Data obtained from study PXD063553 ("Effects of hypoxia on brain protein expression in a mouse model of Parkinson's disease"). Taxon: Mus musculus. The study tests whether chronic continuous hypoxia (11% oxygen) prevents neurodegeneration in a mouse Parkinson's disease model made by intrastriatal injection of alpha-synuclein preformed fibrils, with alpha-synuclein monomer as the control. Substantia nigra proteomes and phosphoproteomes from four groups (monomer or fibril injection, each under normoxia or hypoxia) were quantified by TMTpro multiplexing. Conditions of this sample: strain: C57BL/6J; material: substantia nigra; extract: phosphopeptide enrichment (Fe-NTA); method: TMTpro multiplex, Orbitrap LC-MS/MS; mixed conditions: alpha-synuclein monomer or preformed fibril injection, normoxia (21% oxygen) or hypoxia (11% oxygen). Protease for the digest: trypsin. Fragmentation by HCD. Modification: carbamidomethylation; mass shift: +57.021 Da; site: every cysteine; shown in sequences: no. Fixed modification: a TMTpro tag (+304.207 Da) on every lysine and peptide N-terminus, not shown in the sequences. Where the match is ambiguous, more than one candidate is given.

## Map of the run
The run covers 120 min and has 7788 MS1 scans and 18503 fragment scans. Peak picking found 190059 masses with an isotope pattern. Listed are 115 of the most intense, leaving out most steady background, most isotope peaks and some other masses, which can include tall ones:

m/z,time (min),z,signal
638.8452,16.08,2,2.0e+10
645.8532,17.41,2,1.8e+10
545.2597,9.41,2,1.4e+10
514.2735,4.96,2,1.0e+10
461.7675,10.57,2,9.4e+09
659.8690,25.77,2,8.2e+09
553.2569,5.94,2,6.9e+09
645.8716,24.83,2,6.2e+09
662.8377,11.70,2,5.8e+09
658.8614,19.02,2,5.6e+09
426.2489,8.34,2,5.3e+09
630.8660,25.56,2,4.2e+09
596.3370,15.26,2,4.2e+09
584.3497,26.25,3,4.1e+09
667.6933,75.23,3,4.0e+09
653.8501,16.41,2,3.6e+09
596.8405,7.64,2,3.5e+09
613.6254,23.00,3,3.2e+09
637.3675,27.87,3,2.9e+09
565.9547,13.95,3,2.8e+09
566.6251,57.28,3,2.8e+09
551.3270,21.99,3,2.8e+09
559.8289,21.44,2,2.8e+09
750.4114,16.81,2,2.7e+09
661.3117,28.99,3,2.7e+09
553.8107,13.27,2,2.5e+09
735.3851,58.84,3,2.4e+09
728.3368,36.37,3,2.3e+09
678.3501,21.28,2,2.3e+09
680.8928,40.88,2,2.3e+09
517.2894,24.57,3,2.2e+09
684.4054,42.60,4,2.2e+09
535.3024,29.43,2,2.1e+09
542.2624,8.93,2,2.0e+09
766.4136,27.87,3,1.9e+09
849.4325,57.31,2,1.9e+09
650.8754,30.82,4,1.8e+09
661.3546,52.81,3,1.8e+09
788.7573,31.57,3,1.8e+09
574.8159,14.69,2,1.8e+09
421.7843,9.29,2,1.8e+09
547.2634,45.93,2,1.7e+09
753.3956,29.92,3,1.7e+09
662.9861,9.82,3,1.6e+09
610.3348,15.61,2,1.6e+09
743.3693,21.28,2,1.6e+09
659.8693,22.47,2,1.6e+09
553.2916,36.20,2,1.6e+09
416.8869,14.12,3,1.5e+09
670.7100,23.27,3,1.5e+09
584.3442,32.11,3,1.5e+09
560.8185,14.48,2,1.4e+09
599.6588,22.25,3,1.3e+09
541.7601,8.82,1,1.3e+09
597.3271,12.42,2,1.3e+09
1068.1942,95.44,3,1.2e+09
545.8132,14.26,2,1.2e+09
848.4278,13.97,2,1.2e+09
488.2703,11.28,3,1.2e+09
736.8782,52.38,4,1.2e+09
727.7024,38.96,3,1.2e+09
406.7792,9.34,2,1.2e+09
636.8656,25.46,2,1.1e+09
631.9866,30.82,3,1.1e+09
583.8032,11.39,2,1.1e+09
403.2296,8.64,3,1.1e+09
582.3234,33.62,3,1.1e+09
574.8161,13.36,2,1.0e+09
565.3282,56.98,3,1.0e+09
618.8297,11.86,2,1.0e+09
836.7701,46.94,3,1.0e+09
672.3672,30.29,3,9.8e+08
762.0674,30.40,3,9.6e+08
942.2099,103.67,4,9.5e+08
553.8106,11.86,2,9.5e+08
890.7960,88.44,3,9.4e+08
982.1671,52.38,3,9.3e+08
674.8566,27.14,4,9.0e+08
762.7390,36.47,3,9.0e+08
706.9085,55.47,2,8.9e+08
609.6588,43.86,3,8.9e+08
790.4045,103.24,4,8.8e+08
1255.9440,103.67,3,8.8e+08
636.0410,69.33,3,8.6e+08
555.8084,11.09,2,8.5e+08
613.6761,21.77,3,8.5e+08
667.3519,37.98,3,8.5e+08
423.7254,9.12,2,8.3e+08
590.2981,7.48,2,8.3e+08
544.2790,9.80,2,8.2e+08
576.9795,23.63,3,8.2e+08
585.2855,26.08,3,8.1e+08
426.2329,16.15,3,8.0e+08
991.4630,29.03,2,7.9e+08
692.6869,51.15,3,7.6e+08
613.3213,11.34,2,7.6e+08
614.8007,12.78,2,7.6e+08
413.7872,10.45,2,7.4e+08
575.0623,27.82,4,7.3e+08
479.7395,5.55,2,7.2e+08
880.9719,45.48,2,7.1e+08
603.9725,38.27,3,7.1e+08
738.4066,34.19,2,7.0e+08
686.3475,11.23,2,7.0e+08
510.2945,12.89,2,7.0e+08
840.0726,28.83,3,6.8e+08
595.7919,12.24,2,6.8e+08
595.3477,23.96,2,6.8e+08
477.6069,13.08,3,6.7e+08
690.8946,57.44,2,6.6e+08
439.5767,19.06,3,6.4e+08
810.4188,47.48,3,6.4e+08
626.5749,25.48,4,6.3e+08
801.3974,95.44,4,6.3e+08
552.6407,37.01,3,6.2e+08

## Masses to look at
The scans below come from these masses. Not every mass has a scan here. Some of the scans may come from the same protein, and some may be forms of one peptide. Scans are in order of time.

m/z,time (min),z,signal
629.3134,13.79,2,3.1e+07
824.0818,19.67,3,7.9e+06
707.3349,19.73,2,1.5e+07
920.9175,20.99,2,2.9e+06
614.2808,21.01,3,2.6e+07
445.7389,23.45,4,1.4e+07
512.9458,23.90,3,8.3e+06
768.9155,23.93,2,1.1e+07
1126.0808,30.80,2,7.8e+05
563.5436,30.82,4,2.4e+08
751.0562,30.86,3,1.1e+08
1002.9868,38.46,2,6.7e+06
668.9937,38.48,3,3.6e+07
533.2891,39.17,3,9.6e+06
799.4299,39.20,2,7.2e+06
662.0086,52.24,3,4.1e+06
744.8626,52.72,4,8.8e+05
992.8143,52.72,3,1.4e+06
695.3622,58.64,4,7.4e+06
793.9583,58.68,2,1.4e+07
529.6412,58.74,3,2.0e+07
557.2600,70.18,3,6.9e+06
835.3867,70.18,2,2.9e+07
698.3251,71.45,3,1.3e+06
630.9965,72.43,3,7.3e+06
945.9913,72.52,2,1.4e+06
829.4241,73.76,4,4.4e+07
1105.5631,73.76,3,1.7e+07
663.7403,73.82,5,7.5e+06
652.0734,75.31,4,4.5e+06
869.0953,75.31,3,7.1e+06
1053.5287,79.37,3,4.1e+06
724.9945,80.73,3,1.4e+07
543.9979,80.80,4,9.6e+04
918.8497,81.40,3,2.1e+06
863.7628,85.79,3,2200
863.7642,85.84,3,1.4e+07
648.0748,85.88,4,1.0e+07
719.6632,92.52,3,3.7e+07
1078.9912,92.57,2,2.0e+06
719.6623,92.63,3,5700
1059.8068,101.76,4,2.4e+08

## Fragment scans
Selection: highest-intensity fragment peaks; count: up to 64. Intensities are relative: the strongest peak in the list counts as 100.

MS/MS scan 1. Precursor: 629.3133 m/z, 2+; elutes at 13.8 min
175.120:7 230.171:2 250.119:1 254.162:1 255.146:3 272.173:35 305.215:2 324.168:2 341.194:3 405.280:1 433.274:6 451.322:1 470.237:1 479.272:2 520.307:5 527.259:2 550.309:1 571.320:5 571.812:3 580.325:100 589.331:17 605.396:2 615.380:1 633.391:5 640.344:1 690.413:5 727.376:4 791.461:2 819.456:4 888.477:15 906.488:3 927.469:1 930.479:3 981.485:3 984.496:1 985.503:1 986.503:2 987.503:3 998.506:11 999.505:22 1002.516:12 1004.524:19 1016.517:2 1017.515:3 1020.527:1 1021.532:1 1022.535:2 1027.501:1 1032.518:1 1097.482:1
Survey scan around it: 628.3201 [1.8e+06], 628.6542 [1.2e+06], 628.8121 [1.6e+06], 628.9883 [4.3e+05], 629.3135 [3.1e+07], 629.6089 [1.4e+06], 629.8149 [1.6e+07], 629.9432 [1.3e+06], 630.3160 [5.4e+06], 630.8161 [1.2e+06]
Explained peaks: y(1) +R 175.120, y(2) +P 272.173, b(1) +Q 433.274, b(2) +S 520.307, b(3) +L 633.391, b(4) +G 690.413, b(5) +E 819.456, y(2)-H2O 254.162, y(2)-NH3 255.146, y(3)-H3PO4 341.194, y(4)-H3PO4 470.237, y(5)-H3PO4 527.259, y(6)-H3PO4 640.344, y(7)-H3PO4 727.376, b(3)-H2O 615.380, b(6)-H3PO4 888.477, a(1) 405.280, a(3) 605.396, a(5) 791.461, precursor-H3PO4^2+ 580.325, cleaved tag 305.215
Top candidate: QSLGES(ph)PR
Est. probability: 99%
From: Actin-binding LIM protein 1 (Ablim1, Q8K4G5)

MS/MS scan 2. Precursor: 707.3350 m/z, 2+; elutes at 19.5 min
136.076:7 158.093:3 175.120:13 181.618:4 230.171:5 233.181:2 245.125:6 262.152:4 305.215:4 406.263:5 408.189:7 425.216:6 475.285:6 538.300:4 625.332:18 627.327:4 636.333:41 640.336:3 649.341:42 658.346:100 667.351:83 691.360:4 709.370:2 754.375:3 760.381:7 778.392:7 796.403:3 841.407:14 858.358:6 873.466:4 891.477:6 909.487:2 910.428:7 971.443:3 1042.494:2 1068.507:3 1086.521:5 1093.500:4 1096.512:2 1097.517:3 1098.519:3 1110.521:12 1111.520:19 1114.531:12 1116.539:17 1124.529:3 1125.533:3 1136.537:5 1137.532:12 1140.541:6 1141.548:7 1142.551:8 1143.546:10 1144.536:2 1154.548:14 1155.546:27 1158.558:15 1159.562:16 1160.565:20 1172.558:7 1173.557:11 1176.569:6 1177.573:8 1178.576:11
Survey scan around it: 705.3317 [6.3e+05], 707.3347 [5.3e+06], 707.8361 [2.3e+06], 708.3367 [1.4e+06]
Explained peaks: y(1) +R 175.120, y(2) +S 262.152, y(3) +Y 425.216, y(4) +I 538.300, y(5) +S 625.332, y(6) +E 754.375, y(7) +S 841.407, b(1) +T 406.263, y(1)-NH3 158.093, y(2)-NH3 245.125, y(3)-NH3 408.189, y(8)-H3PO4 910.428, b(2)-H3PO4 475.285, b(4)-H3PO4 691.360, b(5)-H3PO4 778.392, b(5)-H2O 858.358, b(6)-H3PO4 891.477, b(6)-H2O 971.443, precursor-H3PO4^2+ 658.346, imm Y 136.076, cleaved tag 305.215
Top candidate: TS(ph)SESIYSR
Est. probability: 98%
From: Actin-binding LIM protein 1 (Ablim1, Q8K4G5)

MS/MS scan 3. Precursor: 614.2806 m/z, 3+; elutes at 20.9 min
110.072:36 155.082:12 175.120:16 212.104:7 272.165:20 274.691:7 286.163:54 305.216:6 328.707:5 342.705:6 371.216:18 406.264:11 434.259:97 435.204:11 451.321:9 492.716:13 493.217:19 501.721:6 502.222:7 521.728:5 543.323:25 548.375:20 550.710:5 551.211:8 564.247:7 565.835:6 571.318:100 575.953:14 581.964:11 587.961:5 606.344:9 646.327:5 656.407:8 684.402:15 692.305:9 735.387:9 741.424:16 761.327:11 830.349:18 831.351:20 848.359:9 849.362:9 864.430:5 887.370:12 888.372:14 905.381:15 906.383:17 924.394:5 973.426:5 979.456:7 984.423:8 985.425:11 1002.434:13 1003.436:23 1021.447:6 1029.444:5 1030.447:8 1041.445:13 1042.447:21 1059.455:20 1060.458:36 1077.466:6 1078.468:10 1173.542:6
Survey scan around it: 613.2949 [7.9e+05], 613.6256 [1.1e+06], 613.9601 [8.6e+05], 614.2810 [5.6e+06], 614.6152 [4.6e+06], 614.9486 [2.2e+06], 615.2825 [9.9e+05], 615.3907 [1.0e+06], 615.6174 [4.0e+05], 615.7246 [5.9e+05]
Explained peaks: y(1) +R 175.120, y(3) +ME 435.204, y(4) +E 564.247, y(5) +Q 692.305, y(9)^2+ 550.710, b(1) +E 434.259, b(2) +H 571.318, b(2)^2+ 286.163, b(3) +L 684.402, b(3)^2+ 342.705, b(4) +G 741.424, b(4)^2+ 371.216, y(6)-H3PO4 761.327, y(7)-H3PO4 848.359, y(8)-H3PO4 905.381, y(9)-H3PO4 1002.434, y(9)-H3PO4^2+ 501.721, y(10)-H3PO4 1059.455, a(1) 406.264, a(2) 543.323, a(3) 656.407, int. GP 155.082, int. GPG 212.104, imm H 110.072, cleaved tag 305.216, y(9)-H3PO4^2+ isotope 502.222, y(7)-H3PO4 isotope 849.362
Top candidate: EHLGPGSS(ph)QEMER
Est. probability: 85%
Runners-up: EHLGPGS(ph)SQEMER [15%]
From: Secretogranin-2 (Scg2, Q03517)

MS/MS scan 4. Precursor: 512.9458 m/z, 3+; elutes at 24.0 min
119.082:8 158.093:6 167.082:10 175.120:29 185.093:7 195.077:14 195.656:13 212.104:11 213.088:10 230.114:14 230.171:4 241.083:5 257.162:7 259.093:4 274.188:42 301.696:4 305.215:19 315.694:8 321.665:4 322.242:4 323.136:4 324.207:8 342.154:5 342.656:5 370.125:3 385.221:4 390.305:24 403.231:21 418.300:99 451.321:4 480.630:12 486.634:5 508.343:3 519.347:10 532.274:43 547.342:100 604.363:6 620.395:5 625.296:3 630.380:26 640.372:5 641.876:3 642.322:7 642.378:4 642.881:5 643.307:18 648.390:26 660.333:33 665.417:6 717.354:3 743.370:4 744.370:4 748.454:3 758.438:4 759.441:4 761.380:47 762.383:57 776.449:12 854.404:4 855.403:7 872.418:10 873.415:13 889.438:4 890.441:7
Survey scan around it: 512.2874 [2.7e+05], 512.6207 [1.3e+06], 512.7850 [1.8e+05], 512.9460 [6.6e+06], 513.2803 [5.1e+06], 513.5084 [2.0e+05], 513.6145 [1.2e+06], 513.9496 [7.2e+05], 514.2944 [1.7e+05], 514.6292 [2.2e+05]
Explained peaks: y(1) +R 175.120, y(2) +V 274.188, y(3) +E 403.231, y(4) +E 532.274, y(5) +Q 660.333, y(6) +T 761.380, y(7) +Q 889.438, b(1) +I 418.300, b(2) +E 547.342, b(3) +T 648.390, b(4) +Q 776.449, y(1)-NH3 158.093, y(2)-NH3 257.162, y(3)-H2O 385.221, y(5)-H2O 642.322, y(5)-NH3 643.307, y(5)-H2O^2+ 321.665, y(6)-H2O 743.370, y(7)-NH3 872.418, b(3)-H2O 630.380, b(4)-H2O 758.438, a(1) 390.305, a(2) 519.347, a(3) 620.395, a(4) 748.454, int. TQ-H2O 212.104, int. TQ 230.114, int. EE-H2O 241.083, int. EE 259.093, cleaved tag 305.215
Top candidate: IETQTQEEVR
Est. probability: 99%
From: Secretogranin-2 (Scg2, Q03517)

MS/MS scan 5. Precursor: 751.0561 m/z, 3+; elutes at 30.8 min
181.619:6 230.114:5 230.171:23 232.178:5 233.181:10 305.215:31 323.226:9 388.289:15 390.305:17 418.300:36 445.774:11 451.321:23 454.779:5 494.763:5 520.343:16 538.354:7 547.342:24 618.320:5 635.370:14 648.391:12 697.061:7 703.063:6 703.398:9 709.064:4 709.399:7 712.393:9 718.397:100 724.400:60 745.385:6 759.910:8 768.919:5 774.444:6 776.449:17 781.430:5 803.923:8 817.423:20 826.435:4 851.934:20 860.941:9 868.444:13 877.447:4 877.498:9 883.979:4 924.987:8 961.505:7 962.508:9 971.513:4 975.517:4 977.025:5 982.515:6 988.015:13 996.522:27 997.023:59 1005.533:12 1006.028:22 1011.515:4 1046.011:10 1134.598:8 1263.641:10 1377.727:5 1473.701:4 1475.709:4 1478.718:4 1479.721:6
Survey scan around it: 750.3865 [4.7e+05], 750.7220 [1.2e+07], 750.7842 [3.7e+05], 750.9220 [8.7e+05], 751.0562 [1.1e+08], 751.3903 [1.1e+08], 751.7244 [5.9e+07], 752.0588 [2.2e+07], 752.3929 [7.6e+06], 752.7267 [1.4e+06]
Compared with scan 4, the neutral mass is about 714.33 Da heavier. Shared peaks include that scan's b(1), b(2), b(3) and b(4). Shifted by that mass: scan 4's y(6) to 1475.709 (y(9) here).
Explained peaks: y(1) +K 451.321, y(2) +S(ph) 618.320, y(5)^2+ +VRD 494.763, y(9) 1475.709, b(1) +I 418.300, b(2) +E 547.342, b(3) +T 648.391, b(4) +Q 776.449, b(5) +T 877.498, b(7) +QE 1134.598, b(8) +E 1263.641, b(10)^2+ +VR 759.910, b(11)^2+ +D 817.423, y(2)-H3PO4 520.343, y(3)-H3PO4 635.370, y(5)-H3PO4^2+ 445.774, y(9)-H3PO4 1377.727, y(11)-H3PO4^2+ 803.923, y(12)-H3PO4^2+ 868.444, b(12)-H3PO4^2+ 851.934, a(1) 390.305, precursor-H3PO4^3+ 718.397, precursor-NH3^3+ 745.385, int. TQ 230.114, cleaved tag 305.215
Top candidate: IETQTQEEVRDS(ph)K
Est. probability: 99%
From: Secretogranin-2 (Scg2, Q03517)

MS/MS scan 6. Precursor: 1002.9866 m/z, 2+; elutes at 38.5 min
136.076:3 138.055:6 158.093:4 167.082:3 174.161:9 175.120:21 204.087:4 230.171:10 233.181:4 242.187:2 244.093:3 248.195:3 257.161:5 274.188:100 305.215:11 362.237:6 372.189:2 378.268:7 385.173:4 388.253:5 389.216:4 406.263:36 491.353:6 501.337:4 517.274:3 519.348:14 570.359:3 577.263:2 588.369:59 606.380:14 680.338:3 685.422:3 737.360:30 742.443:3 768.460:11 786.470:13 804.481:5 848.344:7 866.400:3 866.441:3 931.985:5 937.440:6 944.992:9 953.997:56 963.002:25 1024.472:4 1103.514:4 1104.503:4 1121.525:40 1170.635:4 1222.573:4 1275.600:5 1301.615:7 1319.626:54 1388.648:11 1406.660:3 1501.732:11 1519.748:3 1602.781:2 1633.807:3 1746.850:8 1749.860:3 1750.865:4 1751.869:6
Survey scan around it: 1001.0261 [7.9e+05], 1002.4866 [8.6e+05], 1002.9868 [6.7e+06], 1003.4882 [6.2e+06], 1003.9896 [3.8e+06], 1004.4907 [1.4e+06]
Explained peaks: y(1) +R 175.120, y(2) +V 274.188, y(3) +D 389.216, y(4) +Q 517.274, y(5) +Y 680.338, y(6) +G 737.360, y(7) +E 866.400, y(8) +A 937.440, y(9) +S 1024.472, y(10) +P 1121.525, y(11) +T 1222.573, y(12) +P 1319.626, b(1) +T 406.263, b(2) +L 519.348, y(1)-NH3 158.093, y(2)-NH3 257.161, y(3)-NH3 372.189, y(10)-H2O 1103.514, y(10)-NH3 1104.503, y(12)-H2O 1301.615, y(13)-H3PO4 1388.648, y(14)-H3PO4 1501.732, b(2)-H2O 501.337, b(3)-H3PO4 588.369, b(4)-H3PO4 685.422, b(5)-H3PO4 786.470, b(5)-H2O 866.441, b(9)-H3PO4 1170.635, b(13)-H3PO4 1633.807, a(1) 378.268, a(2) 491.353, precursor-H3PO4^2+ 953.997, int. QD 244.093, int. PSAE 385.173, imm Y 136.076, cleaved tag 305.215
Top candidate: TLS(ph)PTPSAEGYQDVR
Est. probability: 98%
From: Actin-binding LIM protein 1 (Ablim1, Q8K4G5)

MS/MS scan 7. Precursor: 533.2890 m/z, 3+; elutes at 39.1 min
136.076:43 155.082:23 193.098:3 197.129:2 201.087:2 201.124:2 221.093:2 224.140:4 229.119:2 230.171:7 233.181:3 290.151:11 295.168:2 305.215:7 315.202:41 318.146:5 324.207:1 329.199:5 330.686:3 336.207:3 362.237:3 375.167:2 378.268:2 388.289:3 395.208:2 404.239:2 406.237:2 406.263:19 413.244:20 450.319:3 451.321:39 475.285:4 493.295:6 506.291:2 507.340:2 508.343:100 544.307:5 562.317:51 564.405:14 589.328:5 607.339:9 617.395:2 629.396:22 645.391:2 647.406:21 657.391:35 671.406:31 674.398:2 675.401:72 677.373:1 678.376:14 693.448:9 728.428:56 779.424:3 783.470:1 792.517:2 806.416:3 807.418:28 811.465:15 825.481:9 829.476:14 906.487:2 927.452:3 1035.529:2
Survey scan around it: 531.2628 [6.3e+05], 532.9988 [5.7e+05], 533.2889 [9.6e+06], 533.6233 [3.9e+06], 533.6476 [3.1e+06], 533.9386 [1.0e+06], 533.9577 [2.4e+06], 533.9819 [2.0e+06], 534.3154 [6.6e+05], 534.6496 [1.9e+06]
Explained peaks: y(1) +K 451.321, y(2) +G 508.343, y(3) +Y 671.406, y(3)^2+ 336.207, y(4) +G 728.428, y(5) +P 825.481, y(5)^2+ 413.244, b(1) +T 406.263, b(2) +S 493.295, b(6) 927.452, b(2)-H2O 475.285, b(3)-H3PO4 562.317, b(4)-H3PO4 675.401, b(6)-H3PO4 829.476, a(1) 378.268, int. PG 155.082, int. GY-CO 193.098, int. GY 221.093, int. PGY 318.146, int. PGYG 375.167, imm Y 136.076, cleaved tag 305.215
Top candidate: TSS(ph)LPGYGK
Est. probability: 98%
From: Actin-binding LIM protein 1 (Ablim1, Q8K4G5)

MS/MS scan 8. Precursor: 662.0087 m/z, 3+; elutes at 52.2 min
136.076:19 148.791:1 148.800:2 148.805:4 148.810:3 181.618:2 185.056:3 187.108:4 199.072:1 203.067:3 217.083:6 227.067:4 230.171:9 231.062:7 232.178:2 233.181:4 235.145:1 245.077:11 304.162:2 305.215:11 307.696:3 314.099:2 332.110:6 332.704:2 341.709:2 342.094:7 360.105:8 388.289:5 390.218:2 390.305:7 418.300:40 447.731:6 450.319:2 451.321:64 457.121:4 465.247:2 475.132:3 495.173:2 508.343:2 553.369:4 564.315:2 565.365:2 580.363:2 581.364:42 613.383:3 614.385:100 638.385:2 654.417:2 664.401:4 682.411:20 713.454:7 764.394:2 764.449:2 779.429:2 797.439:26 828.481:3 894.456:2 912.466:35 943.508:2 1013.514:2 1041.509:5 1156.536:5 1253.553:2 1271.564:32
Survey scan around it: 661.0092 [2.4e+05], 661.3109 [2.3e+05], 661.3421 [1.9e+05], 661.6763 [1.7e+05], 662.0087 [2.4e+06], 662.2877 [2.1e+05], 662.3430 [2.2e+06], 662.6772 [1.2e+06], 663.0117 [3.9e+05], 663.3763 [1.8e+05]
Explained peaks: y(1) +K 451.321, y(2) +Y 614.385, y(2)^2+ 307.696, y(3) +V 713.454, y(4) +D 828.481, y(5) +D 943.508, b(1) +L 418.300, b(2) +Y 581.364, b(3) +T 682.411, b(4) +D 797.439, b(5) +D 912.466, b(6) +E 1041.509, b(7) +D 1156.536, b(8) +D 1271.564, b(3)-H2O 664.401, b(4)-H2O 779.429, b(5)-H2O 894.456, b(8)-H2O 1253.553, a(1) 390.305, a(2) 553.369, a(3) 654.417, a(6) 1013.514, int. TD-H2O 199.072, int. DD-CO 203.067, int. TD 217.083, int. DE-H2O 227.067, int. DD 231.062, int. DE 245.077, int. TDD-H2O 314.099, int. TDD 332.110, int. DDE-H2O 342.094, int. DDE 360.105, int. DDED 475.132, int. YTDD 495.173, imm Y 136.076, cleaved tag 305.215
Top candidate: LYTDDEDDVYK
Est. probability: 99%
From: Secretogranin-2 (Scg2, Q03517)

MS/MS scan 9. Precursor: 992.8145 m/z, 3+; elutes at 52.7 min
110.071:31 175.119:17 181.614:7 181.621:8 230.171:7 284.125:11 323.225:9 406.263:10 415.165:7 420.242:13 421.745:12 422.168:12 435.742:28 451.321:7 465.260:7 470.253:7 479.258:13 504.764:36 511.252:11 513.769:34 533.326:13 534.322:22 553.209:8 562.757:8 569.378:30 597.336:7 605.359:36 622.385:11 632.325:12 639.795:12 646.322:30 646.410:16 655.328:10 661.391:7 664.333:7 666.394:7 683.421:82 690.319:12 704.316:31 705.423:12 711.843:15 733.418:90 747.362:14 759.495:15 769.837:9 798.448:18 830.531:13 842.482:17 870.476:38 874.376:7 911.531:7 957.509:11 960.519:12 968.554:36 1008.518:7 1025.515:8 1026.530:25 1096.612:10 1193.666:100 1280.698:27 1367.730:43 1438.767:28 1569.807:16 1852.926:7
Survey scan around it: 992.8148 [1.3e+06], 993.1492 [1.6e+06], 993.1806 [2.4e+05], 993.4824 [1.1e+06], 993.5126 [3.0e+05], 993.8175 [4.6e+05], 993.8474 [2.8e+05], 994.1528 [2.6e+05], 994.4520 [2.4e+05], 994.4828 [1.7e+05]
Explained peaks: y(1) +R 175.119, y(5) 569.378, y(6) +N 683.421, y(7) +D 798.448, y(8) +L 911.531, y(9) +G 968.554, y(10) +Q 1096.612, y(11) +P 1193.666, y(11)^2+ 597.336, y(12) +S 1280.698, y(13) +S 1367.730, y(14) +A 1438.767, y(15) +M 1569.807, y(18) +PGE 1852.926, b(1) +T 406.263, b(2) +Q 534.322, b(3) +A 605.359, b(4) +Q 733.418, b(5) +H 870.476, b(5)^2+ 435.742, b(6) +S 957.509, b(6)^2+ 479.258, b(7)^2+ +S(ph) 562.757, b(9)^2+ +PG 639.795, b(10)^2+ +E 704.316, b(11)^2+ +M 769.837, y(6)-NH3 666.394, b(6)-H2O^2+ 470.253, b(7)-H3PO4 1026.530, b(7)-H3PO4^2+ 513.769, b(10)-H3PO4^2+ 655.328, a(4) 705.423, a(5) 842.482, int. PGE 284.125, int. PGEM 415.165, int. PQGLD 511.252, imm H 110.071
Top candidate: TQAQHSS(ph)PGEMASSPQGLDNPALLR
Est. probability: 98%
From: Protein DDI1 homolog 2 (Ddi2, A2ADY9)

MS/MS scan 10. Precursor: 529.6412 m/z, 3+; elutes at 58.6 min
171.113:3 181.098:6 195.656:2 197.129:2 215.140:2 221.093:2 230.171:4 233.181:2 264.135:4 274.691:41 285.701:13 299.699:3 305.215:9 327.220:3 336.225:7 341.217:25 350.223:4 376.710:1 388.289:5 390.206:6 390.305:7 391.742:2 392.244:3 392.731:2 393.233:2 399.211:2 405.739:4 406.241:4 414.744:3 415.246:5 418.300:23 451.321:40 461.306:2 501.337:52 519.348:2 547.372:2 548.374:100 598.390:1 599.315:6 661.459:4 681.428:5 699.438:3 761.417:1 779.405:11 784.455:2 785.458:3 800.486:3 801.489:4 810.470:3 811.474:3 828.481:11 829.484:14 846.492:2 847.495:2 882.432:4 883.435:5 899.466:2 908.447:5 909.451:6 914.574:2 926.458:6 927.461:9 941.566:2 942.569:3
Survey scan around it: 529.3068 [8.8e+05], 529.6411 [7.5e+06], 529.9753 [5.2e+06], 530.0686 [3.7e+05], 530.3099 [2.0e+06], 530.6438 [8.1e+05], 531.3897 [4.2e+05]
Explained peaks: y(1) +K 451.321, y(2) +P 548.374, y(2)^2+ 274.691, y(3) +L 661.459, b(1) +I 418.300, b(2) +T(ph) 599.315, b(5) +PTE 926.458, b(2)-H3PO4 501.337, b(3)-H3PO4 598.390, b(4)-H3PO4 699.438, b(4)-H2O 779.405, b(5)-H3PO4 828.481, b(5)-H2O 908.447, b(6)-H3PO4 941.566, a(1) 390.305, cleaved tag 305.215
Top candidate: IT(ph)PTELPK
Est. probability: 99%
From: Intersectin-1 (Itsn1, Q9Z0R4)

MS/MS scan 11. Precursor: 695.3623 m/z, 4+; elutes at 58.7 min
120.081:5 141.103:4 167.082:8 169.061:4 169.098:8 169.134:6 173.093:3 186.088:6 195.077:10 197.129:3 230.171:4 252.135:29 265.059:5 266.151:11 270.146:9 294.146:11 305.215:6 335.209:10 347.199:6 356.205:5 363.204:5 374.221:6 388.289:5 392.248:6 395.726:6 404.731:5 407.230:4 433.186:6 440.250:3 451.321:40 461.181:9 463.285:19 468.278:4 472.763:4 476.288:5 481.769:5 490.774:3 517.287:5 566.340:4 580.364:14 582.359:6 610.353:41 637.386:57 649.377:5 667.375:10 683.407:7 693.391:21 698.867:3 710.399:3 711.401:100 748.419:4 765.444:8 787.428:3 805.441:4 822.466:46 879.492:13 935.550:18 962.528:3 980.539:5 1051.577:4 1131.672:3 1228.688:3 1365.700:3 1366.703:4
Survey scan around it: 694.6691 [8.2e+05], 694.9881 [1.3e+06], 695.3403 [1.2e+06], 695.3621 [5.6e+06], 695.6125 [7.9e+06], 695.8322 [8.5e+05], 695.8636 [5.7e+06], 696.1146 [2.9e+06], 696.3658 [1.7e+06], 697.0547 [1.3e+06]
Explained peaks: y(1) +K 451.321, y(2) +E 580.364, y(3) +G 637.386, y(4) +Q 765.444, y(5) +G 822.466, y(6) +L 935.550, y(6)^2+ 468.278, y(8) +PV 1131.672, y(8)^2+ 566.340, b(1) +S 392.248, b(2) +A 463.285, b(3) +F 610.353, b(4) +T 711.401, b(6) +PA 879.492, b(7) +T 980.539, b(8) +A 1051.577, y(4)-NH3 748.419, y(4)-H2O^2+ 374.221, y(5)-NH3 805.441, y(10)-H3PO4^2+ 649.377, b(4)-H2O 693.391, b(7)-H2O 962.528, b(12)-H2O 1365.700, a(3) 582.359, a(4) 683.407, int. PA-CO 141.103, int. PA 169.098, int. PV-CO 169.134, int. AT 173.093, int. GQ 186.088, int. PV 197.129, int. TPA-H2O 252.135, int. PS(ph) 265.059, int. TPA 270.146, int. PS(ph)PV 461.181, imm F 120.081, cleaved tag 305.215, b(12)-H2O isotope 1366.703
Top candidate: SAFTPATATGSSPS(ph)PVLGQGEK
Est. probability: 75%
Runners-up: SAFTPATATGSS(ph)PSPVLGQGEK [15%]
From: Intersectin-1 (Itsn1, Q9Z0R4)

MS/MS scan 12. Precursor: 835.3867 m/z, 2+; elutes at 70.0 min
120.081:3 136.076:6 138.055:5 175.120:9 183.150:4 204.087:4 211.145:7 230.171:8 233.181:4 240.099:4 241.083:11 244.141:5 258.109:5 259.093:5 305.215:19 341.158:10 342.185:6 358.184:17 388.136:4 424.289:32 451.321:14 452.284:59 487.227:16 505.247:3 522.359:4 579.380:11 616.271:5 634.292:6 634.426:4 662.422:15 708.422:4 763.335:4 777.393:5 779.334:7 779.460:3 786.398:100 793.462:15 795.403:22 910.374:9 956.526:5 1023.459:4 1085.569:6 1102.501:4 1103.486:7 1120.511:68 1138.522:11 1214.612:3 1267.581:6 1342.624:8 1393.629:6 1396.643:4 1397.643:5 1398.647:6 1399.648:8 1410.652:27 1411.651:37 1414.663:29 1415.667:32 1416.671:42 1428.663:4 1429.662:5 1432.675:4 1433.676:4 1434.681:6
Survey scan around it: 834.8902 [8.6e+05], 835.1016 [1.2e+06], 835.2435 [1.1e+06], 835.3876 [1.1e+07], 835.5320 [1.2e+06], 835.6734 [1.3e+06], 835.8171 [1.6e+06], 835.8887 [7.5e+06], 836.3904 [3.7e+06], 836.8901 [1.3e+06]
Explained peaks: y(1) +R 175.120, b(1) +F 452.284, b(3) +PL 662.422, b(4) +M 793.462, b(5) +Y 956.526, b(6) +E 1085.569, b(7) +E 1214.612, y(2)-H3PO4 244.141, y(3)-H3PO4 358.184, y(4)-H3PO4 487.227, y(5)-H3PO4 616.271, y(6)-H3PO4 779.334, y(7)-H3PO4 910.374, y(8)-H3PO4 1023.459, y(9)-H3PO4 1120.511, a(1) 424.289, a(3) 634.426, precursor-H3PO4^2+ 786.398, int. PL-CO 183.150, int. PL 211.145, int. EE-H2O 241.083, int. EE 259.093, int. PLM 342.185, int. PLMY 505.247, int. PLMYE 634.292, int. PLMYEE 763.335, imm F 120.081, imm Y 136.076, cleaved tag 305.215
Top candidate: FPLMYEENS(ph)R
Est. probability: 99%
From: Secretogranin-2 (Scg2, Q03517)

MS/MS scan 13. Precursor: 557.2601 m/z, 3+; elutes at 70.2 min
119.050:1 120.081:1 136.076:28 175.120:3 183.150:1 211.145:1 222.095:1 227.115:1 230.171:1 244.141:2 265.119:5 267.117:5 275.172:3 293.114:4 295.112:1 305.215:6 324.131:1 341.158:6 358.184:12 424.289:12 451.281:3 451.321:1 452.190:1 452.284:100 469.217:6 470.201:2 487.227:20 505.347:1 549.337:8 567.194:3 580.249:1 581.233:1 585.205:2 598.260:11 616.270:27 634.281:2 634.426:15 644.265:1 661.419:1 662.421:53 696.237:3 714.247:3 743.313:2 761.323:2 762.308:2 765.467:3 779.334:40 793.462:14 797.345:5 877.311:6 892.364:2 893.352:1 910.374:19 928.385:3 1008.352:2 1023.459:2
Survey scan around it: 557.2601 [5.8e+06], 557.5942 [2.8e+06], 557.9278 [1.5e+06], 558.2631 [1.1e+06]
The same neutral mass as scan 12, in a different charge state and at about the same time. Recurring here: that scan's b(1), b(3), b(4) and y(1).
Explained peaks: y(1) +R 175.120, y(4) +ENS(ph) 585.205, y(5) +E 714.247, y(6) +Y 877.311, y(7) +M 1008.352, b(1) +F 452.284, b(2) +P 549.337, b(3) +L 662.421, b(4) +M 793.462, y(2)-H3PO4 244.141, y(3)-H3PO4 358.184, y(4)-H3PO4 487.227, y(4)-H2O 567.194, y(5)-H3PO4 616.270, y(5)-H2O 696.237, y(6)-H3PO4 779.334, y(7)-H3PO4 910.374, y(8)-H3PO4 1023.459, a(1) 424.289, a(3) 634.426, a(4) 765.467, int. PL-CO 183.150, int. PL 211.145, int. YE-CO 265.119, int. MY-CO 267.117, int. YE 293.114, int. MY 295.112, imm F 120.081, imm Y 136.076, cleaved tag 305.215
Top candidate: FPLMYEENS(ph)R
Est. probability: 99%
From: Secretogranin-2 (Scg2, Q03517)

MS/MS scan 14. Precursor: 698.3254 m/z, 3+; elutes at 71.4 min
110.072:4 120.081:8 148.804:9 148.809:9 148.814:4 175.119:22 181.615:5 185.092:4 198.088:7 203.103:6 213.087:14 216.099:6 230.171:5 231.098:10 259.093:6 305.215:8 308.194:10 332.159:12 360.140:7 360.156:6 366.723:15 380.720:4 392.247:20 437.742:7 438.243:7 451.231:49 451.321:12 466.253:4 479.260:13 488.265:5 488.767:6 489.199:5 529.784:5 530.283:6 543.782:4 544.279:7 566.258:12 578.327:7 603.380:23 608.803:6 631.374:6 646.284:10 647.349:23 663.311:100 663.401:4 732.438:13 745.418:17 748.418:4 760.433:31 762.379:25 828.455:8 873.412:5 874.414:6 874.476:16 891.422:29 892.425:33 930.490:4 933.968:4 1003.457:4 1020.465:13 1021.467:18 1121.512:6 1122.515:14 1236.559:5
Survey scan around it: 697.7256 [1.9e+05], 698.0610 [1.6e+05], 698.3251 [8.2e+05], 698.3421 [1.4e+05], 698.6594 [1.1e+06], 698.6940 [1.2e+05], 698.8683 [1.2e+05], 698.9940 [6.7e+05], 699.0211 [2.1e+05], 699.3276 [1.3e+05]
Explained peaks: y(1) +R 175.119, y(3) +FE 451.231, y(4) +D 566.258, y(5) +P 663.311, y(5)^2+ 332.159, y(6) +V 762.379, y(7) +E 891.422, y(8) +E 1020.465, y(9) +T 1121.512, b(1) +S 392.247, b(2) +W 578.327, y(5)-NH3 646.284, y(7)-H2O 873.412, b(3)-H3PO4 647.349, b(4)-H3PO4 760.433, b(5)-H3PO4 874.476, int. PD-CO 185.092, int. NT-H2O 198.088, int. TE-CO 203.103, int. PD 213.087, int. NT 216.099, int. TE 231.098, int. EE 259.093, int. TEE 360.140, int. PDF 360.156, int. PDFE 489.199, imm F 120.081, cleaved tag 305.215, y(7) isotope 892.425
Top candidate: SWS(ph)LNTEEVPDFER
Est. probability: 99%
From: Major intrinsically disordered Notch2-binding receptor 1 (Minar1, Q8K3V7)

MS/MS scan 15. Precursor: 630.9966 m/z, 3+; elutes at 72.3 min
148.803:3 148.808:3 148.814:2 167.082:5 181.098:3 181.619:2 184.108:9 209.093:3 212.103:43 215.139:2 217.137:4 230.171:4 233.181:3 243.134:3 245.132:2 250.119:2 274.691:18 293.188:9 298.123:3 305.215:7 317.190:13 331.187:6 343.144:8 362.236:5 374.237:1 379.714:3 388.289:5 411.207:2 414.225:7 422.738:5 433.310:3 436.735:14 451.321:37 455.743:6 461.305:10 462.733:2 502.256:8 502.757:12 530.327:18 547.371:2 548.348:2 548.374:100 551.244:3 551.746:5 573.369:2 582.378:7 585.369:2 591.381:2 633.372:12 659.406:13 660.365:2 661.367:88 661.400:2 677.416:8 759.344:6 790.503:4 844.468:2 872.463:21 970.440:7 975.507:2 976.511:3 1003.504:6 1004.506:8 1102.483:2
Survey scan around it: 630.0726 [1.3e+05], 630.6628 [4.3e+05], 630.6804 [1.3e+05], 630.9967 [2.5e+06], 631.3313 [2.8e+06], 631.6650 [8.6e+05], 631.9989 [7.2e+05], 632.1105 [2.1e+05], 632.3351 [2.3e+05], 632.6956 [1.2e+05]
Explained peaks: y(1) +K 451.321, y(2) +P 548.374, y(2)^2+ 274.691, y(3) +E 677.416, y(4) +L 790.503, b(1) +G 362.236, b(2) +V 461.305, b(4) +S(ph)M 759.344, b(6) +PN 970.440, y(3)-H2O 659.406, b(3)-H3PO4 530.327, b(4)-H3PO4 661.367, b(6)-H3PO4 872.463, b(7)-H3PO4 1003.504, a(2) 433.310, int. PN-CO 184.108, int. PN 212.103, int. LE-CO 215.139, int. ML-CO 217.137, int. LE 243.134, int. ML 245.132, int. MPN 343.144, cleaved tag 305.215
Top candidate: GVS(ph)MPNMLEPK
Est. probability: 99%
From: Actin-binding LIM protein 1 (Ablim1, Q8K4G5)

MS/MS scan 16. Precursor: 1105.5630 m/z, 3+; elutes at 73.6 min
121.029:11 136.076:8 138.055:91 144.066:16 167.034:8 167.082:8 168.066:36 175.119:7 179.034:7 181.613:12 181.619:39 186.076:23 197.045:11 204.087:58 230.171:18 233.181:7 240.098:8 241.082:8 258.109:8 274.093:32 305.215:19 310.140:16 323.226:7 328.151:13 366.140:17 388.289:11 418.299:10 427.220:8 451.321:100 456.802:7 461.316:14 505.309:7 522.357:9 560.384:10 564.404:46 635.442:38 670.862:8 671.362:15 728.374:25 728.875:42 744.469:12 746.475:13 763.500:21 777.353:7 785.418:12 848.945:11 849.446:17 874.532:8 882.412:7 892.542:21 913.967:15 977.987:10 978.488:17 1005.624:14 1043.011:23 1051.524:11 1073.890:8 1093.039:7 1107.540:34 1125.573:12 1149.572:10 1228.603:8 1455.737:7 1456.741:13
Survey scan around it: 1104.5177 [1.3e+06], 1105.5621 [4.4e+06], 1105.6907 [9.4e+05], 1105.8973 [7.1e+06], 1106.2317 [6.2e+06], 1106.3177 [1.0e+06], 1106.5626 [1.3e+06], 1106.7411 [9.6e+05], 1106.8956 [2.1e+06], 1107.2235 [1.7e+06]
Explained peaks: y(1) +K 451.321, y(2) +I 564.404, y(3) +A 635.442, y(4) +Q 763.500, y(5) +E 892.542, y(6) +L 1005.624, b(1) +R 461.316, b(2) +V 560.384, b(4) +PS 744.469, y(4)-NH3 746.475, y(5)-H2O 874.532, b(7)-H3PO4^2+ 505.309, b(10)-H3PO4^2+ 670.862, b(11)-H3PO4 1455.737, b(11)-H3PO4^2+ 728.374, b(13)-H3PO4^2+ 848.945, b(15)-H3PO4^2+ 977.987, cleaved tag 305.215, b(11)-H3PO4^2+ isotope 728.875, b(13)-H3PO4^2+ isotope 849.446, b(15)-H3PO4^2+ isotope 978.488
Top candidate: RVPSPVS(ph)SEDDLQEEEQLEQAIK
Est. probability: 85%
Runners-up: RVPS(ph)PVSSEDDLQEEEQLEQAIK [5%]; RVPSPVSS(ph)EDDLQEEEQLEQAIK [5%]
From: Secretogranin-2 (Scg2, Q03517)

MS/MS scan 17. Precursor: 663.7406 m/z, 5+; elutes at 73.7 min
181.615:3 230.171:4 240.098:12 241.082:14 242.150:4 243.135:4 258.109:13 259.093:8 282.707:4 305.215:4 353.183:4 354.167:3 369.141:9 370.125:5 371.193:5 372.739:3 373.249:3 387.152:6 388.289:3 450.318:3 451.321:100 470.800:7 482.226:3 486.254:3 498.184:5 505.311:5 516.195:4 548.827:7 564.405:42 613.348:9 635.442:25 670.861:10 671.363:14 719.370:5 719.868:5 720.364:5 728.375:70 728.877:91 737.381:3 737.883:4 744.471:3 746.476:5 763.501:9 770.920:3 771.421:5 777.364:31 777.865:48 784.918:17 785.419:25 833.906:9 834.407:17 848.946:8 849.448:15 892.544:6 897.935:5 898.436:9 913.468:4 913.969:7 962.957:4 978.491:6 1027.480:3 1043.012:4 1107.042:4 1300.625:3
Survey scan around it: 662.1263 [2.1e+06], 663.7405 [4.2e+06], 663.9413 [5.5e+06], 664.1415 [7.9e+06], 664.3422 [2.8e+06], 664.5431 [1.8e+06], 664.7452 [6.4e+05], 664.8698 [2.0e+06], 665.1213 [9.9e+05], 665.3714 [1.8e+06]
The same neutral mass as scan 16, in a different charge state and at about the same time. Recurring here: scan 16's b(4), y(1), y(2), y(3), y(4) and y(5).
Explained peaks: y(1) +K 451.321, y(2) +I 564.405, y(2)^2+ 282.707, y(3) +A 635.442, y(4) +Q 763.501, y(5) +E 892.544, b(4) 744.471, b(4)^2+ 372.739, b(6)^2+ +PV 470.800, b(11)^2+ 777.364, b(12)^2+ +L 833.906, b(13)^2+ +Q 897.935, y(4)-NH3 746.476, b(7)-H3PO4^2+ 505.311, b(8)-H3PO4^2+ 548.827, b(9)-H3PO4^2+ 613.348, b(10)-H3PO4^2+ 670.861, b(11)-H3PO4^2+ 728.375, b(12)-H3PO4^2+ 784.918, b(13)-H3PO4^2+ 848.946, b(14)-H3PO4^2+ 913.468, int. QE-H2O 240.098, int. EE-H2O 241.082, int. LQ 242.150, int. LE 243.135, int. QE 258.109, int. EE 259.093, int. LQE-H2O 353.183, int. QEE-H2O 369.141, int. LQE 371.193, int. QEE 387.152, int. QEEE 516.195, cleaved tag 305.215, b(10)-H3PO4^2+ isotope 671.363, b(11)-H3PO4^2+ isotope 728.877, b(11)^2+ isotope 777.865, b(12)-H3PO4^2+ isotope 785.419, b(12)^2+ isotope 834.407, b(13)-H3PO4^2+ isotope 849.448, b(13)^2+ isotope 898.436, b(14)-H3PO4^2+ isotope 913.969
Top candidate: RVPSPVS(ph)SEDDLQEEEQLEQAIK
Est. probability: 90%
Runners-up: RVPSPVSS(ph)EDDLQEEEQLEQAIK [10%]
From: Secretogranin-2 (Scg2, Q03517)

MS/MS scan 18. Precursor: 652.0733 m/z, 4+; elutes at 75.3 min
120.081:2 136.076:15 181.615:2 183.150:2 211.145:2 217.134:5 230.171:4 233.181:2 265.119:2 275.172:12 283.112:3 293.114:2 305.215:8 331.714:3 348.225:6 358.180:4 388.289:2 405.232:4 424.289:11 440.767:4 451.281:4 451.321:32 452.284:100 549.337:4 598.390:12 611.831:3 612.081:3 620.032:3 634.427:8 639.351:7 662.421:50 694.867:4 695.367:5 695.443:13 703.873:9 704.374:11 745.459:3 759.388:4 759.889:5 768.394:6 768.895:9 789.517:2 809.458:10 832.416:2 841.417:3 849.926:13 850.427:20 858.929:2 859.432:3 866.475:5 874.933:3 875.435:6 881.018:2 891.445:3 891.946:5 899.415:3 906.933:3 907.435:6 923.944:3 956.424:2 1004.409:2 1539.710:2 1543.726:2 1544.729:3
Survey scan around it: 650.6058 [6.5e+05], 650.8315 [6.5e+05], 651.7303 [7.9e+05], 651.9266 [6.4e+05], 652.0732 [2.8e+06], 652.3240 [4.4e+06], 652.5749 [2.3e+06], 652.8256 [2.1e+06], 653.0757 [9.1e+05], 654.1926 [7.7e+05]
Against scan 13, the neutral mass is about 935.51 Da heavier. Shared peaks include that scan's b(1), b(2) and b(3).
Explained peaks: y(1) +K 451.321, y(2) +F 598.390, y(3) +P 695.443, y(3)^2+ 348.225, b(1) +F 452.284, b(2) +P 549.337, b(3) +L 662.421, b(4) +M(ox) 809.458, y(8)-H3PO4^2+ 639.351, y(9)-H3PO4^2+ 703.873, y(10)-H3PO4^2+ 768.394, b(4)-CH4SO 745.459, b(12)-H3PO4^2+ 906.933, a(1) 424.289, a(3) 634.427, int. PL-CO 183.150, int. PL 211.145, int. YE-CO 265.119, int. YE 293.114, int. PLM(ox) 358.180, imm F 120.081, imm Y 136.076, cleaved tag 305.215, y(9)-H3PO4^2+ isotope 704.374, y(10)-H3PO4^2+ isotope 768.895, b(12)-H3PO4^2+ isotope 907.435
Top candidate: FPLM(ox)YEENS(ph)RENPFK
Est. probability: 99%
From: Secretogranin-2 (Scg2, Q03517)

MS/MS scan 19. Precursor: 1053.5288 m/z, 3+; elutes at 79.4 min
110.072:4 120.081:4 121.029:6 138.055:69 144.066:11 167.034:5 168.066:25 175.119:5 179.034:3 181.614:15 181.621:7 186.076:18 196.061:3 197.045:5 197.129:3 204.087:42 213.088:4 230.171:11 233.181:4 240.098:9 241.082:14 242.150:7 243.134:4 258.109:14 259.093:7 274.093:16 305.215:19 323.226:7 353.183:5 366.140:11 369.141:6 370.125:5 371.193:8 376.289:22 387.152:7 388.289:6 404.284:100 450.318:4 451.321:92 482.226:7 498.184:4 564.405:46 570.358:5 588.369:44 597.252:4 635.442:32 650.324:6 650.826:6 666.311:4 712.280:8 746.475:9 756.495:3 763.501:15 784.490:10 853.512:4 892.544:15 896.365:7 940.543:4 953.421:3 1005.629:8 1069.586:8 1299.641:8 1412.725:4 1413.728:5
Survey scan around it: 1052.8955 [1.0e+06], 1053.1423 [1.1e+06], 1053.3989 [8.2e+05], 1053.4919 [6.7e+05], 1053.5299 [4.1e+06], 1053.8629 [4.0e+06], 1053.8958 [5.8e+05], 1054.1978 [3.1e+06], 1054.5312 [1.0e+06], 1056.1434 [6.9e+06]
Compared with scan 17, the neutral mass is about 156.10 Da lighter. The peaks in common include that scan's y(1), y(2), y(3), y(4) and y(5). Moved by the same mass: scan 17's b(4) to 588.369 (b(3) here).
Explained peaks: y(1) +K 451.321, y(2) +I 564.405, y(3) +A 635.442, y(4) +Q 763.501, y(5) +E 892.544, y(6) +L 1005.629, b(1) +V 404.284, b(3) +PS 588.369, b(5) +PV 784.490, y(4)-NH3 746.475, b(3)-H2O 570.358, b(6)-H3PO4 853.512, b(7)-H3PO4 940.543, b(8)-H3PO4 1069.586, b(10)-H3PO4 1299.641, b(11)-H3PO4 1412.725, a(1) 376.289, a(5) 756.495, int. PV 197.129, int. QE-H2O 240.098, int. EE-H2O 241.082, int. LQ 242.150, int. LE 243.134, int. QE 258.109, int. EE 259.093, int. LQE-H2O 353.183, int. QEE-H2O 369.141, int. LQE 371.193, int. QEE 387.152, cleaved tag 305.215, b(11)-H3PO4 isotope 1413.728
Top candidate: VPSPVS(ph)SEDDLQEEEQLEQAIK
Est. probability: 70%
Runners-up: VPSPVSS(ph)EDDLQEEEQLEQAIK [30%]
From: Secretogranin-2 (Scg2, Q03517)

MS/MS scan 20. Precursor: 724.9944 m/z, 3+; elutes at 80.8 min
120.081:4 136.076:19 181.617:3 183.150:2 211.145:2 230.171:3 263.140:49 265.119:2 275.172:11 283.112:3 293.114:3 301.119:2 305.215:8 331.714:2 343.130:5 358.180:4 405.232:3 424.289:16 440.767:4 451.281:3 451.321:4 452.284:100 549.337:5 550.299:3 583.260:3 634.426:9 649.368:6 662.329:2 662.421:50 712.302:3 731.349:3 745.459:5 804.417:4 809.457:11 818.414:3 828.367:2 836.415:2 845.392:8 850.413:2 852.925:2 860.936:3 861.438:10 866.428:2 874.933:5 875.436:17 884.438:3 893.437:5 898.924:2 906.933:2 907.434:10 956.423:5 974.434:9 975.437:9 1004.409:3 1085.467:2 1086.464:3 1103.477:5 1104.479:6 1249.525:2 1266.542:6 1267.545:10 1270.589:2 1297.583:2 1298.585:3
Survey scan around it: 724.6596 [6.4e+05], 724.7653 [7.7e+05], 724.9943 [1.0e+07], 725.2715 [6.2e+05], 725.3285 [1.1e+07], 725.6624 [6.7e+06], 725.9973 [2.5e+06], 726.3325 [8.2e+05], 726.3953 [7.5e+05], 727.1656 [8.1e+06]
Relative to scan 18, this peptide measures about 432.30 Da lighter. Shared peaks include that scan's b(1), b(2), b(3) and b(4). Shifted by that mass: scan 18's y(3) to 263.140 (y(2) here).
Explained peaks: y(2) +PF 263.140, y(5) +REN 662.329, b(1) +F 452.284, b(2) +P 549.337, b(3) +L 662.421, b(4) +M(ox) 809.457, y(6)-H3PO4 731.349, y(7)-H3PO4 845.392, y(8)-H3PO4 974.434, y(9)-H3PO4 1103.477, y(10)-H3PO4 1266.542, b(4)-CH4SO 745.459, b(12)-H3PO4^2+ 906.933, a(1) 424.289, a(3) 634.426, int. PL-CO 183.150, int. PL 211.145, int. YE-CO 265.119, int. YE 293.114, int. PLM(ox) 358.180, imm F 120.081, imm Y 136.076, cleaved tag 305.215, y(8)-H3PO4 isotope 975.437, y(9)-H3PO4 isotope 1104.479
Top candidate: FPLM(ox)YEENS(ph)RENPF
Est. probability: 99%
From: Secretogranin-2 (Scg2, Q03517)

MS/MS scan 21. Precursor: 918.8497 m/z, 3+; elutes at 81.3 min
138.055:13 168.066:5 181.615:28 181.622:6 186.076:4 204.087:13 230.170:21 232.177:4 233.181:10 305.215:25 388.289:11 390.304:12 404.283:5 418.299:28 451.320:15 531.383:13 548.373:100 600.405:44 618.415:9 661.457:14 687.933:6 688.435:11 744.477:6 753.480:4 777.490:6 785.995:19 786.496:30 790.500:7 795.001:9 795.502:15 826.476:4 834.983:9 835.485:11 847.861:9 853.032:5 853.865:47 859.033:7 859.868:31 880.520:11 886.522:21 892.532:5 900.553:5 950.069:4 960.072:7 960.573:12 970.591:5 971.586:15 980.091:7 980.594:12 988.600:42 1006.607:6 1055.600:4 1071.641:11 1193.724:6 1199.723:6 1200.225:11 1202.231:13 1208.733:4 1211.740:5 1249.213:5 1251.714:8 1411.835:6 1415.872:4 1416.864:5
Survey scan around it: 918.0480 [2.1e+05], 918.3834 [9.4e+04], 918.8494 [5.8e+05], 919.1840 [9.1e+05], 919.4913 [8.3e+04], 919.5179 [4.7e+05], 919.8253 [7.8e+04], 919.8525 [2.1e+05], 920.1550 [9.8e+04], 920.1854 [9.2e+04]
Compared with scan 10, the neutral mass is about 1167.63 Da heavier. Recurring here: scan 10's b(1), y(1), y(2) and y(3).
Explained peaks: y(1) +K 451.320, y(2) +P 548.373, y(3) +L 661.457, y(4) +E 790.500, y(6) +PT 988.600, b(1) +L 418.299, b(2) +L 531.383, y(6)-H2O 970.591, y(7)-H3PO4 1071.641, y(13)-H3PO4^2+ 980.091, b(3)-H3PO4 600.405, b(8)-H3PO4^2+ 687.933, b(9)-H3PO4^2+ 744.477, b(10)-H3PO4^2+ 834.983, a(1) 390.304, cleaved tag 305.215, b(10)-H3PO4^2+ isotope 835.485, y(13)-H3PO4^2+ isotope 980.594
Top candidate: LLS(ph)PGTSKIT(ph)PTELPK
Est. probability: 85%
Runners-up: LLSPGTS(ph)KIT(ph)PTELPK [10%]; LLSPGT(ph)SKIT(ph)PTELPK [5%]
From: Intersectin-1 (Itsn1, Q9Z0R4)

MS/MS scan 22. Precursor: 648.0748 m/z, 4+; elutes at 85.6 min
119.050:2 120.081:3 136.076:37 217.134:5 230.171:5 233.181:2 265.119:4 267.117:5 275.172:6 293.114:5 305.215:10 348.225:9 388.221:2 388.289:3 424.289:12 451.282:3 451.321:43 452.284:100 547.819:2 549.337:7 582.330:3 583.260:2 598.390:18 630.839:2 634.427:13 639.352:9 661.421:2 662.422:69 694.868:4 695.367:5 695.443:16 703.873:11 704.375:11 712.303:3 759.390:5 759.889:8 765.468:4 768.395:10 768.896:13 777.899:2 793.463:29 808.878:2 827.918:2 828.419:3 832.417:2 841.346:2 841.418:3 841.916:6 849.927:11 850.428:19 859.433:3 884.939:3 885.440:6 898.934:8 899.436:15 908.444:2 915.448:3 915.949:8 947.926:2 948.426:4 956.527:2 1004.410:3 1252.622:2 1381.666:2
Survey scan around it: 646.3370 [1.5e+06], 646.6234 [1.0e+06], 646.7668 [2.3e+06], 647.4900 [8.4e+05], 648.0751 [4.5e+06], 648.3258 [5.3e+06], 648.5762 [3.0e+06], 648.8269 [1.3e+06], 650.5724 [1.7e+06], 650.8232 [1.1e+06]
Relative to scan 18, the neutral mass is about 15.99 Da lighter. The peaks in common include that scan's b(1), b(2), b(3), y(1), y(2), y(3) and y(3)^2+. Moved by the same mass: scan 18's b(4) to 793.463.
Explained peaks: y(1) +K 451.321, y(2) +F 598.390, y(3) +P 695.443, y(3)^2+ 348.225, y(6)^2+ +REN 547.819, b(1) +F 452.284, b(2) +P 549.337, b(3) +L 662.422, b(4) +M 793.463, b(5) +Y 956.527, b(12)^2+ 947.926, y(7)-H3PO4^2+ 582.330, y(8)-H3PO4^2+ 639.352, y(9)-H3PO4^2+ 703.873, y(10)-H3PO4^2+ 768.395, y(11)-H3PO4^2+ 849.927, y(12)-H3PO4^2+ 915.448, b(11)-H3PO4^2+ 841.916, b(12)-H3PO4^2+ 898.934, a(1) 424.289, a(3) 634.427, a(4) 765.468, int. YE-CO 265.119, int. YE 293.114, imm F 120.081, imm Y 136.076, cleaved tag 305.215, y(9)-H3PO4^2+ isotope 704.375, y(10)-H3PO4^2+ isotope 768.896, y(11)-H3PO4^2+ isotope 850.428, b(12)-H3PO4^2+ isotope 899.436
Top candidate: FPLMYEENS(ph)RENPFK
Est. probability: 99%
From: Secretogranin-2 (Scg2, Q03517)

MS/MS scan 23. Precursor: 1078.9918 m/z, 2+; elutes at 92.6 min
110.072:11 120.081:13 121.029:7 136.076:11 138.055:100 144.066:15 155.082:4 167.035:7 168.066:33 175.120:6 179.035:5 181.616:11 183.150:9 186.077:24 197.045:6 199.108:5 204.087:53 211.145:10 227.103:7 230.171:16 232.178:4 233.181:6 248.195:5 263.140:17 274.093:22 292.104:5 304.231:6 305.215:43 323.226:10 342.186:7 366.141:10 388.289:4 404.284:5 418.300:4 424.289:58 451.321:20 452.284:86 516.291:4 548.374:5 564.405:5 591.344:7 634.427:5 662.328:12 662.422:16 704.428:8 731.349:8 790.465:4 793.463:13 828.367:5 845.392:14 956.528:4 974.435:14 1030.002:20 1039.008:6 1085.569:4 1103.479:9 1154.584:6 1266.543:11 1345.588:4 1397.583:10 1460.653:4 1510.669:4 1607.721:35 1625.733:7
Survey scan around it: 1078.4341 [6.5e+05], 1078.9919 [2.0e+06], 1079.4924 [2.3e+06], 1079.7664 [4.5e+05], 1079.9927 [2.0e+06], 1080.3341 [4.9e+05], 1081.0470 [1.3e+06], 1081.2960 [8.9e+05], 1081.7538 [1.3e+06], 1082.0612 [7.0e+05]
Against scan 20, this peptide measures about 15.99 Da lighter. The peaks in common include scan 20's b(1), b(3), y(2) and y(5). Moved by the same mass: that scan's b(4) to 793.463.
Explained peaks: y(2) +PF 263.140, y(5) +REN 662.328, b(1) +F 452.284, b(3) +PL 662.422, b(4) +M 793.463, b(5) +Y 956.528, b(6) +E 1085.569, y(6)-H3PO4 731.349, y(7)-H3PO4 845.392, y(8)-H3PO4 974.435, y(9)-H3PO4 1103.479, y(10)-H3PO4 1266.543, y(11)-H3PO4 1397.583, y(12)-H3PO4 1510.669, y(13)-H3PO4 1607.721, a(1) 424.289, a(3) 634.427, precursor-H3PO4^2+ 1030.002, int. PL-CO 183.150, int. PL 211.145, int. PLM 342.186, imm F 120.081, imm Y 136.076, cleaved tag 305.215
Top candidate: FPLMYEENS(ph)RENPF
Est. probability: 98%
From: Secretogranin-2 (Scg2, Q03517)

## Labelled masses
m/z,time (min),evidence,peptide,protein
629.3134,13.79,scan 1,QSLGES(ph)PR,Ablim1
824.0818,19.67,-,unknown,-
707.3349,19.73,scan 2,TS(ph)SESIYSR,Ablim1
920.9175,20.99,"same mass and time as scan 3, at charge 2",EHLGPGSS(ph)QEMER (site uncertain),Scg2
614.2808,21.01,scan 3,EHLGPGSS(ph)QEMER (site uncertain),Scg2
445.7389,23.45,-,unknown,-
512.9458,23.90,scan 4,IETQTQEEVR,Scg2
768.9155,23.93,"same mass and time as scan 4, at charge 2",IETQTQEEVR,Scg2
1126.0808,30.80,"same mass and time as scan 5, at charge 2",IETQTQEEVRDS(ph)K,Scg2
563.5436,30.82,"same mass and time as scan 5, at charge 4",IETQTQEEVRDS(ph)K,Scg2
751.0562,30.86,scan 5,IETQTQEEVRDS(ph)K,Scg2
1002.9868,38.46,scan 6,TLS(ph)PTPSAEGYQDVR,Ablim1
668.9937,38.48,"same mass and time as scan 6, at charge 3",TLS(ph)PTPSAEGYQDVR,Ablim1
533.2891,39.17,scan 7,TSS(ph)LPGYGK,Ablim1
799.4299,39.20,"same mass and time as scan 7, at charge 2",TSS(ph)LPGYGK,Ablim1
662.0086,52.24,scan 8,LYTDDEDDVYK,Scg2
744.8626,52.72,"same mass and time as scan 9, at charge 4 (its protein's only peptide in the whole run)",TQAQHSS(ph)PGEMASSPQGLDNPALLR,Ddi2 (rests on one peptide)
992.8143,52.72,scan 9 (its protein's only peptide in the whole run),TQAQHSS(ph)PGEMASSPQGLDNPALLR,Ddi2 (rests on one peptide)
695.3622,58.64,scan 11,SAFTPATATGSSPS(ph)PVLGQGEK (site uncertain),Itsn1
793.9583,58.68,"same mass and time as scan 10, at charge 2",IT(ph)PTELPK,Itsn1
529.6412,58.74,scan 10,IT(ph)PTELPK,Itsn1
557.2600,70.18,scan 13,FPLMYEENS(ph)R,Scg2
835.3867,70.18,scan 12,FPLMYEENS(ph)R,Scg2
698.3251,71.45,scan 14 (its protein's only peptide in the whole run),SWS(ph)LNTEEVPDFER,Minar1 (rests on one peptide)
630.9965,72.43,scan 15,GVS(ph)MPNMLEPK,Ablim1
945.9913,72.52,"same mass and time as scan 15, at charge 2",GVS(ph)MPNMLEPK,Ablim1
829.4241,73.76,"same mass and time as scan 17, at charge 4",RVPSPVS(ph)SEDDLQEEEQLEQAIK (site uncertain),Scg2
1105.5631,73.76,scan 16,RVPSPVS(ph)SEDDLQEEEQLEQAIK (site uncertain),Scg2
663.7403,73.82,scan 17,RVPSPVS(ph)SEDDLQEEEQLEQAIK (site uncertain),Scg2
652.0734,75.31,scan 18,FPLM(ox)YEENS(ph)RENPFK,Scg2
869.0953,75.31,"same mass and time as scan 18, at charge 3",FPLM(ox)YEENS(ph)RENPFK,Scg2
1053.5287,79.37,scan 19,VPSPVS(ph)SEDDLQEEEQLEQAIK (site uncertain),Scg2
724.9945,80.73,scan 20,FPLM(ox)YEENS(ph)RENPF,Scg2
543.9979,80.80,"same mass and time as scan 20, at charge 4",FPLM(ox)YEENS(ph)RENPF,Scg2
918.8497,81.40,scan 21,LLS(ph)PGTSKIT(ph)PTELPK (site uncertain),Itsn1
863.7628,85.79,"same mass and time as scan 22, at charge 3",FPLMYEENS(ph)RENPFK,Scg2
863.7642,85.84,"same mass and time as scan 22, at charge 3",FPLMYEENS(ph)RENPFK,Scg2
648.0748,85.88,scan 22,FPLMYEENS(ph)RENPFK,Scg2
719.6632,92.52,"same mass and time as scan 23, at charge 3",FPLMYEENS(ph)RENPF,Scg2
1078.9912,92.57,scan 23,FPLMYEENS(ph)RENPF,Scg2
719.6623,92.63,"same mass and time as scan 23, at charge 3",FPLMYEENS(ph)RENPF,Scg2
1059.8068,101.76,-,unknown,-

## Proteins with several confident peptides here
- Scans 1, 2, 6, 7 and 15: 5 peptides of Actin-binding LIM protein 1 (Ablim1, Q8K4G5). These scans cover residues 395-403, 465-487, 736-744 and 787-797 of its 861 residues.
- Scans 3, 4, 5, 8, 12, 13, 16, 17, 18, 19, 20, 22 and 23: 9 peptides of Secretogranin-2 (Scg2, Q03517). These scans cover residues 168-182, 227-237, 259-271 and 526-561 of its 617 residues.
- Scans 10, 11 and 21: 3 peptides of Intersectin-1 (Itsn1, Q9Z0R4). These scans cover residues 884-905 and 1128-1143 of its 1714 residues.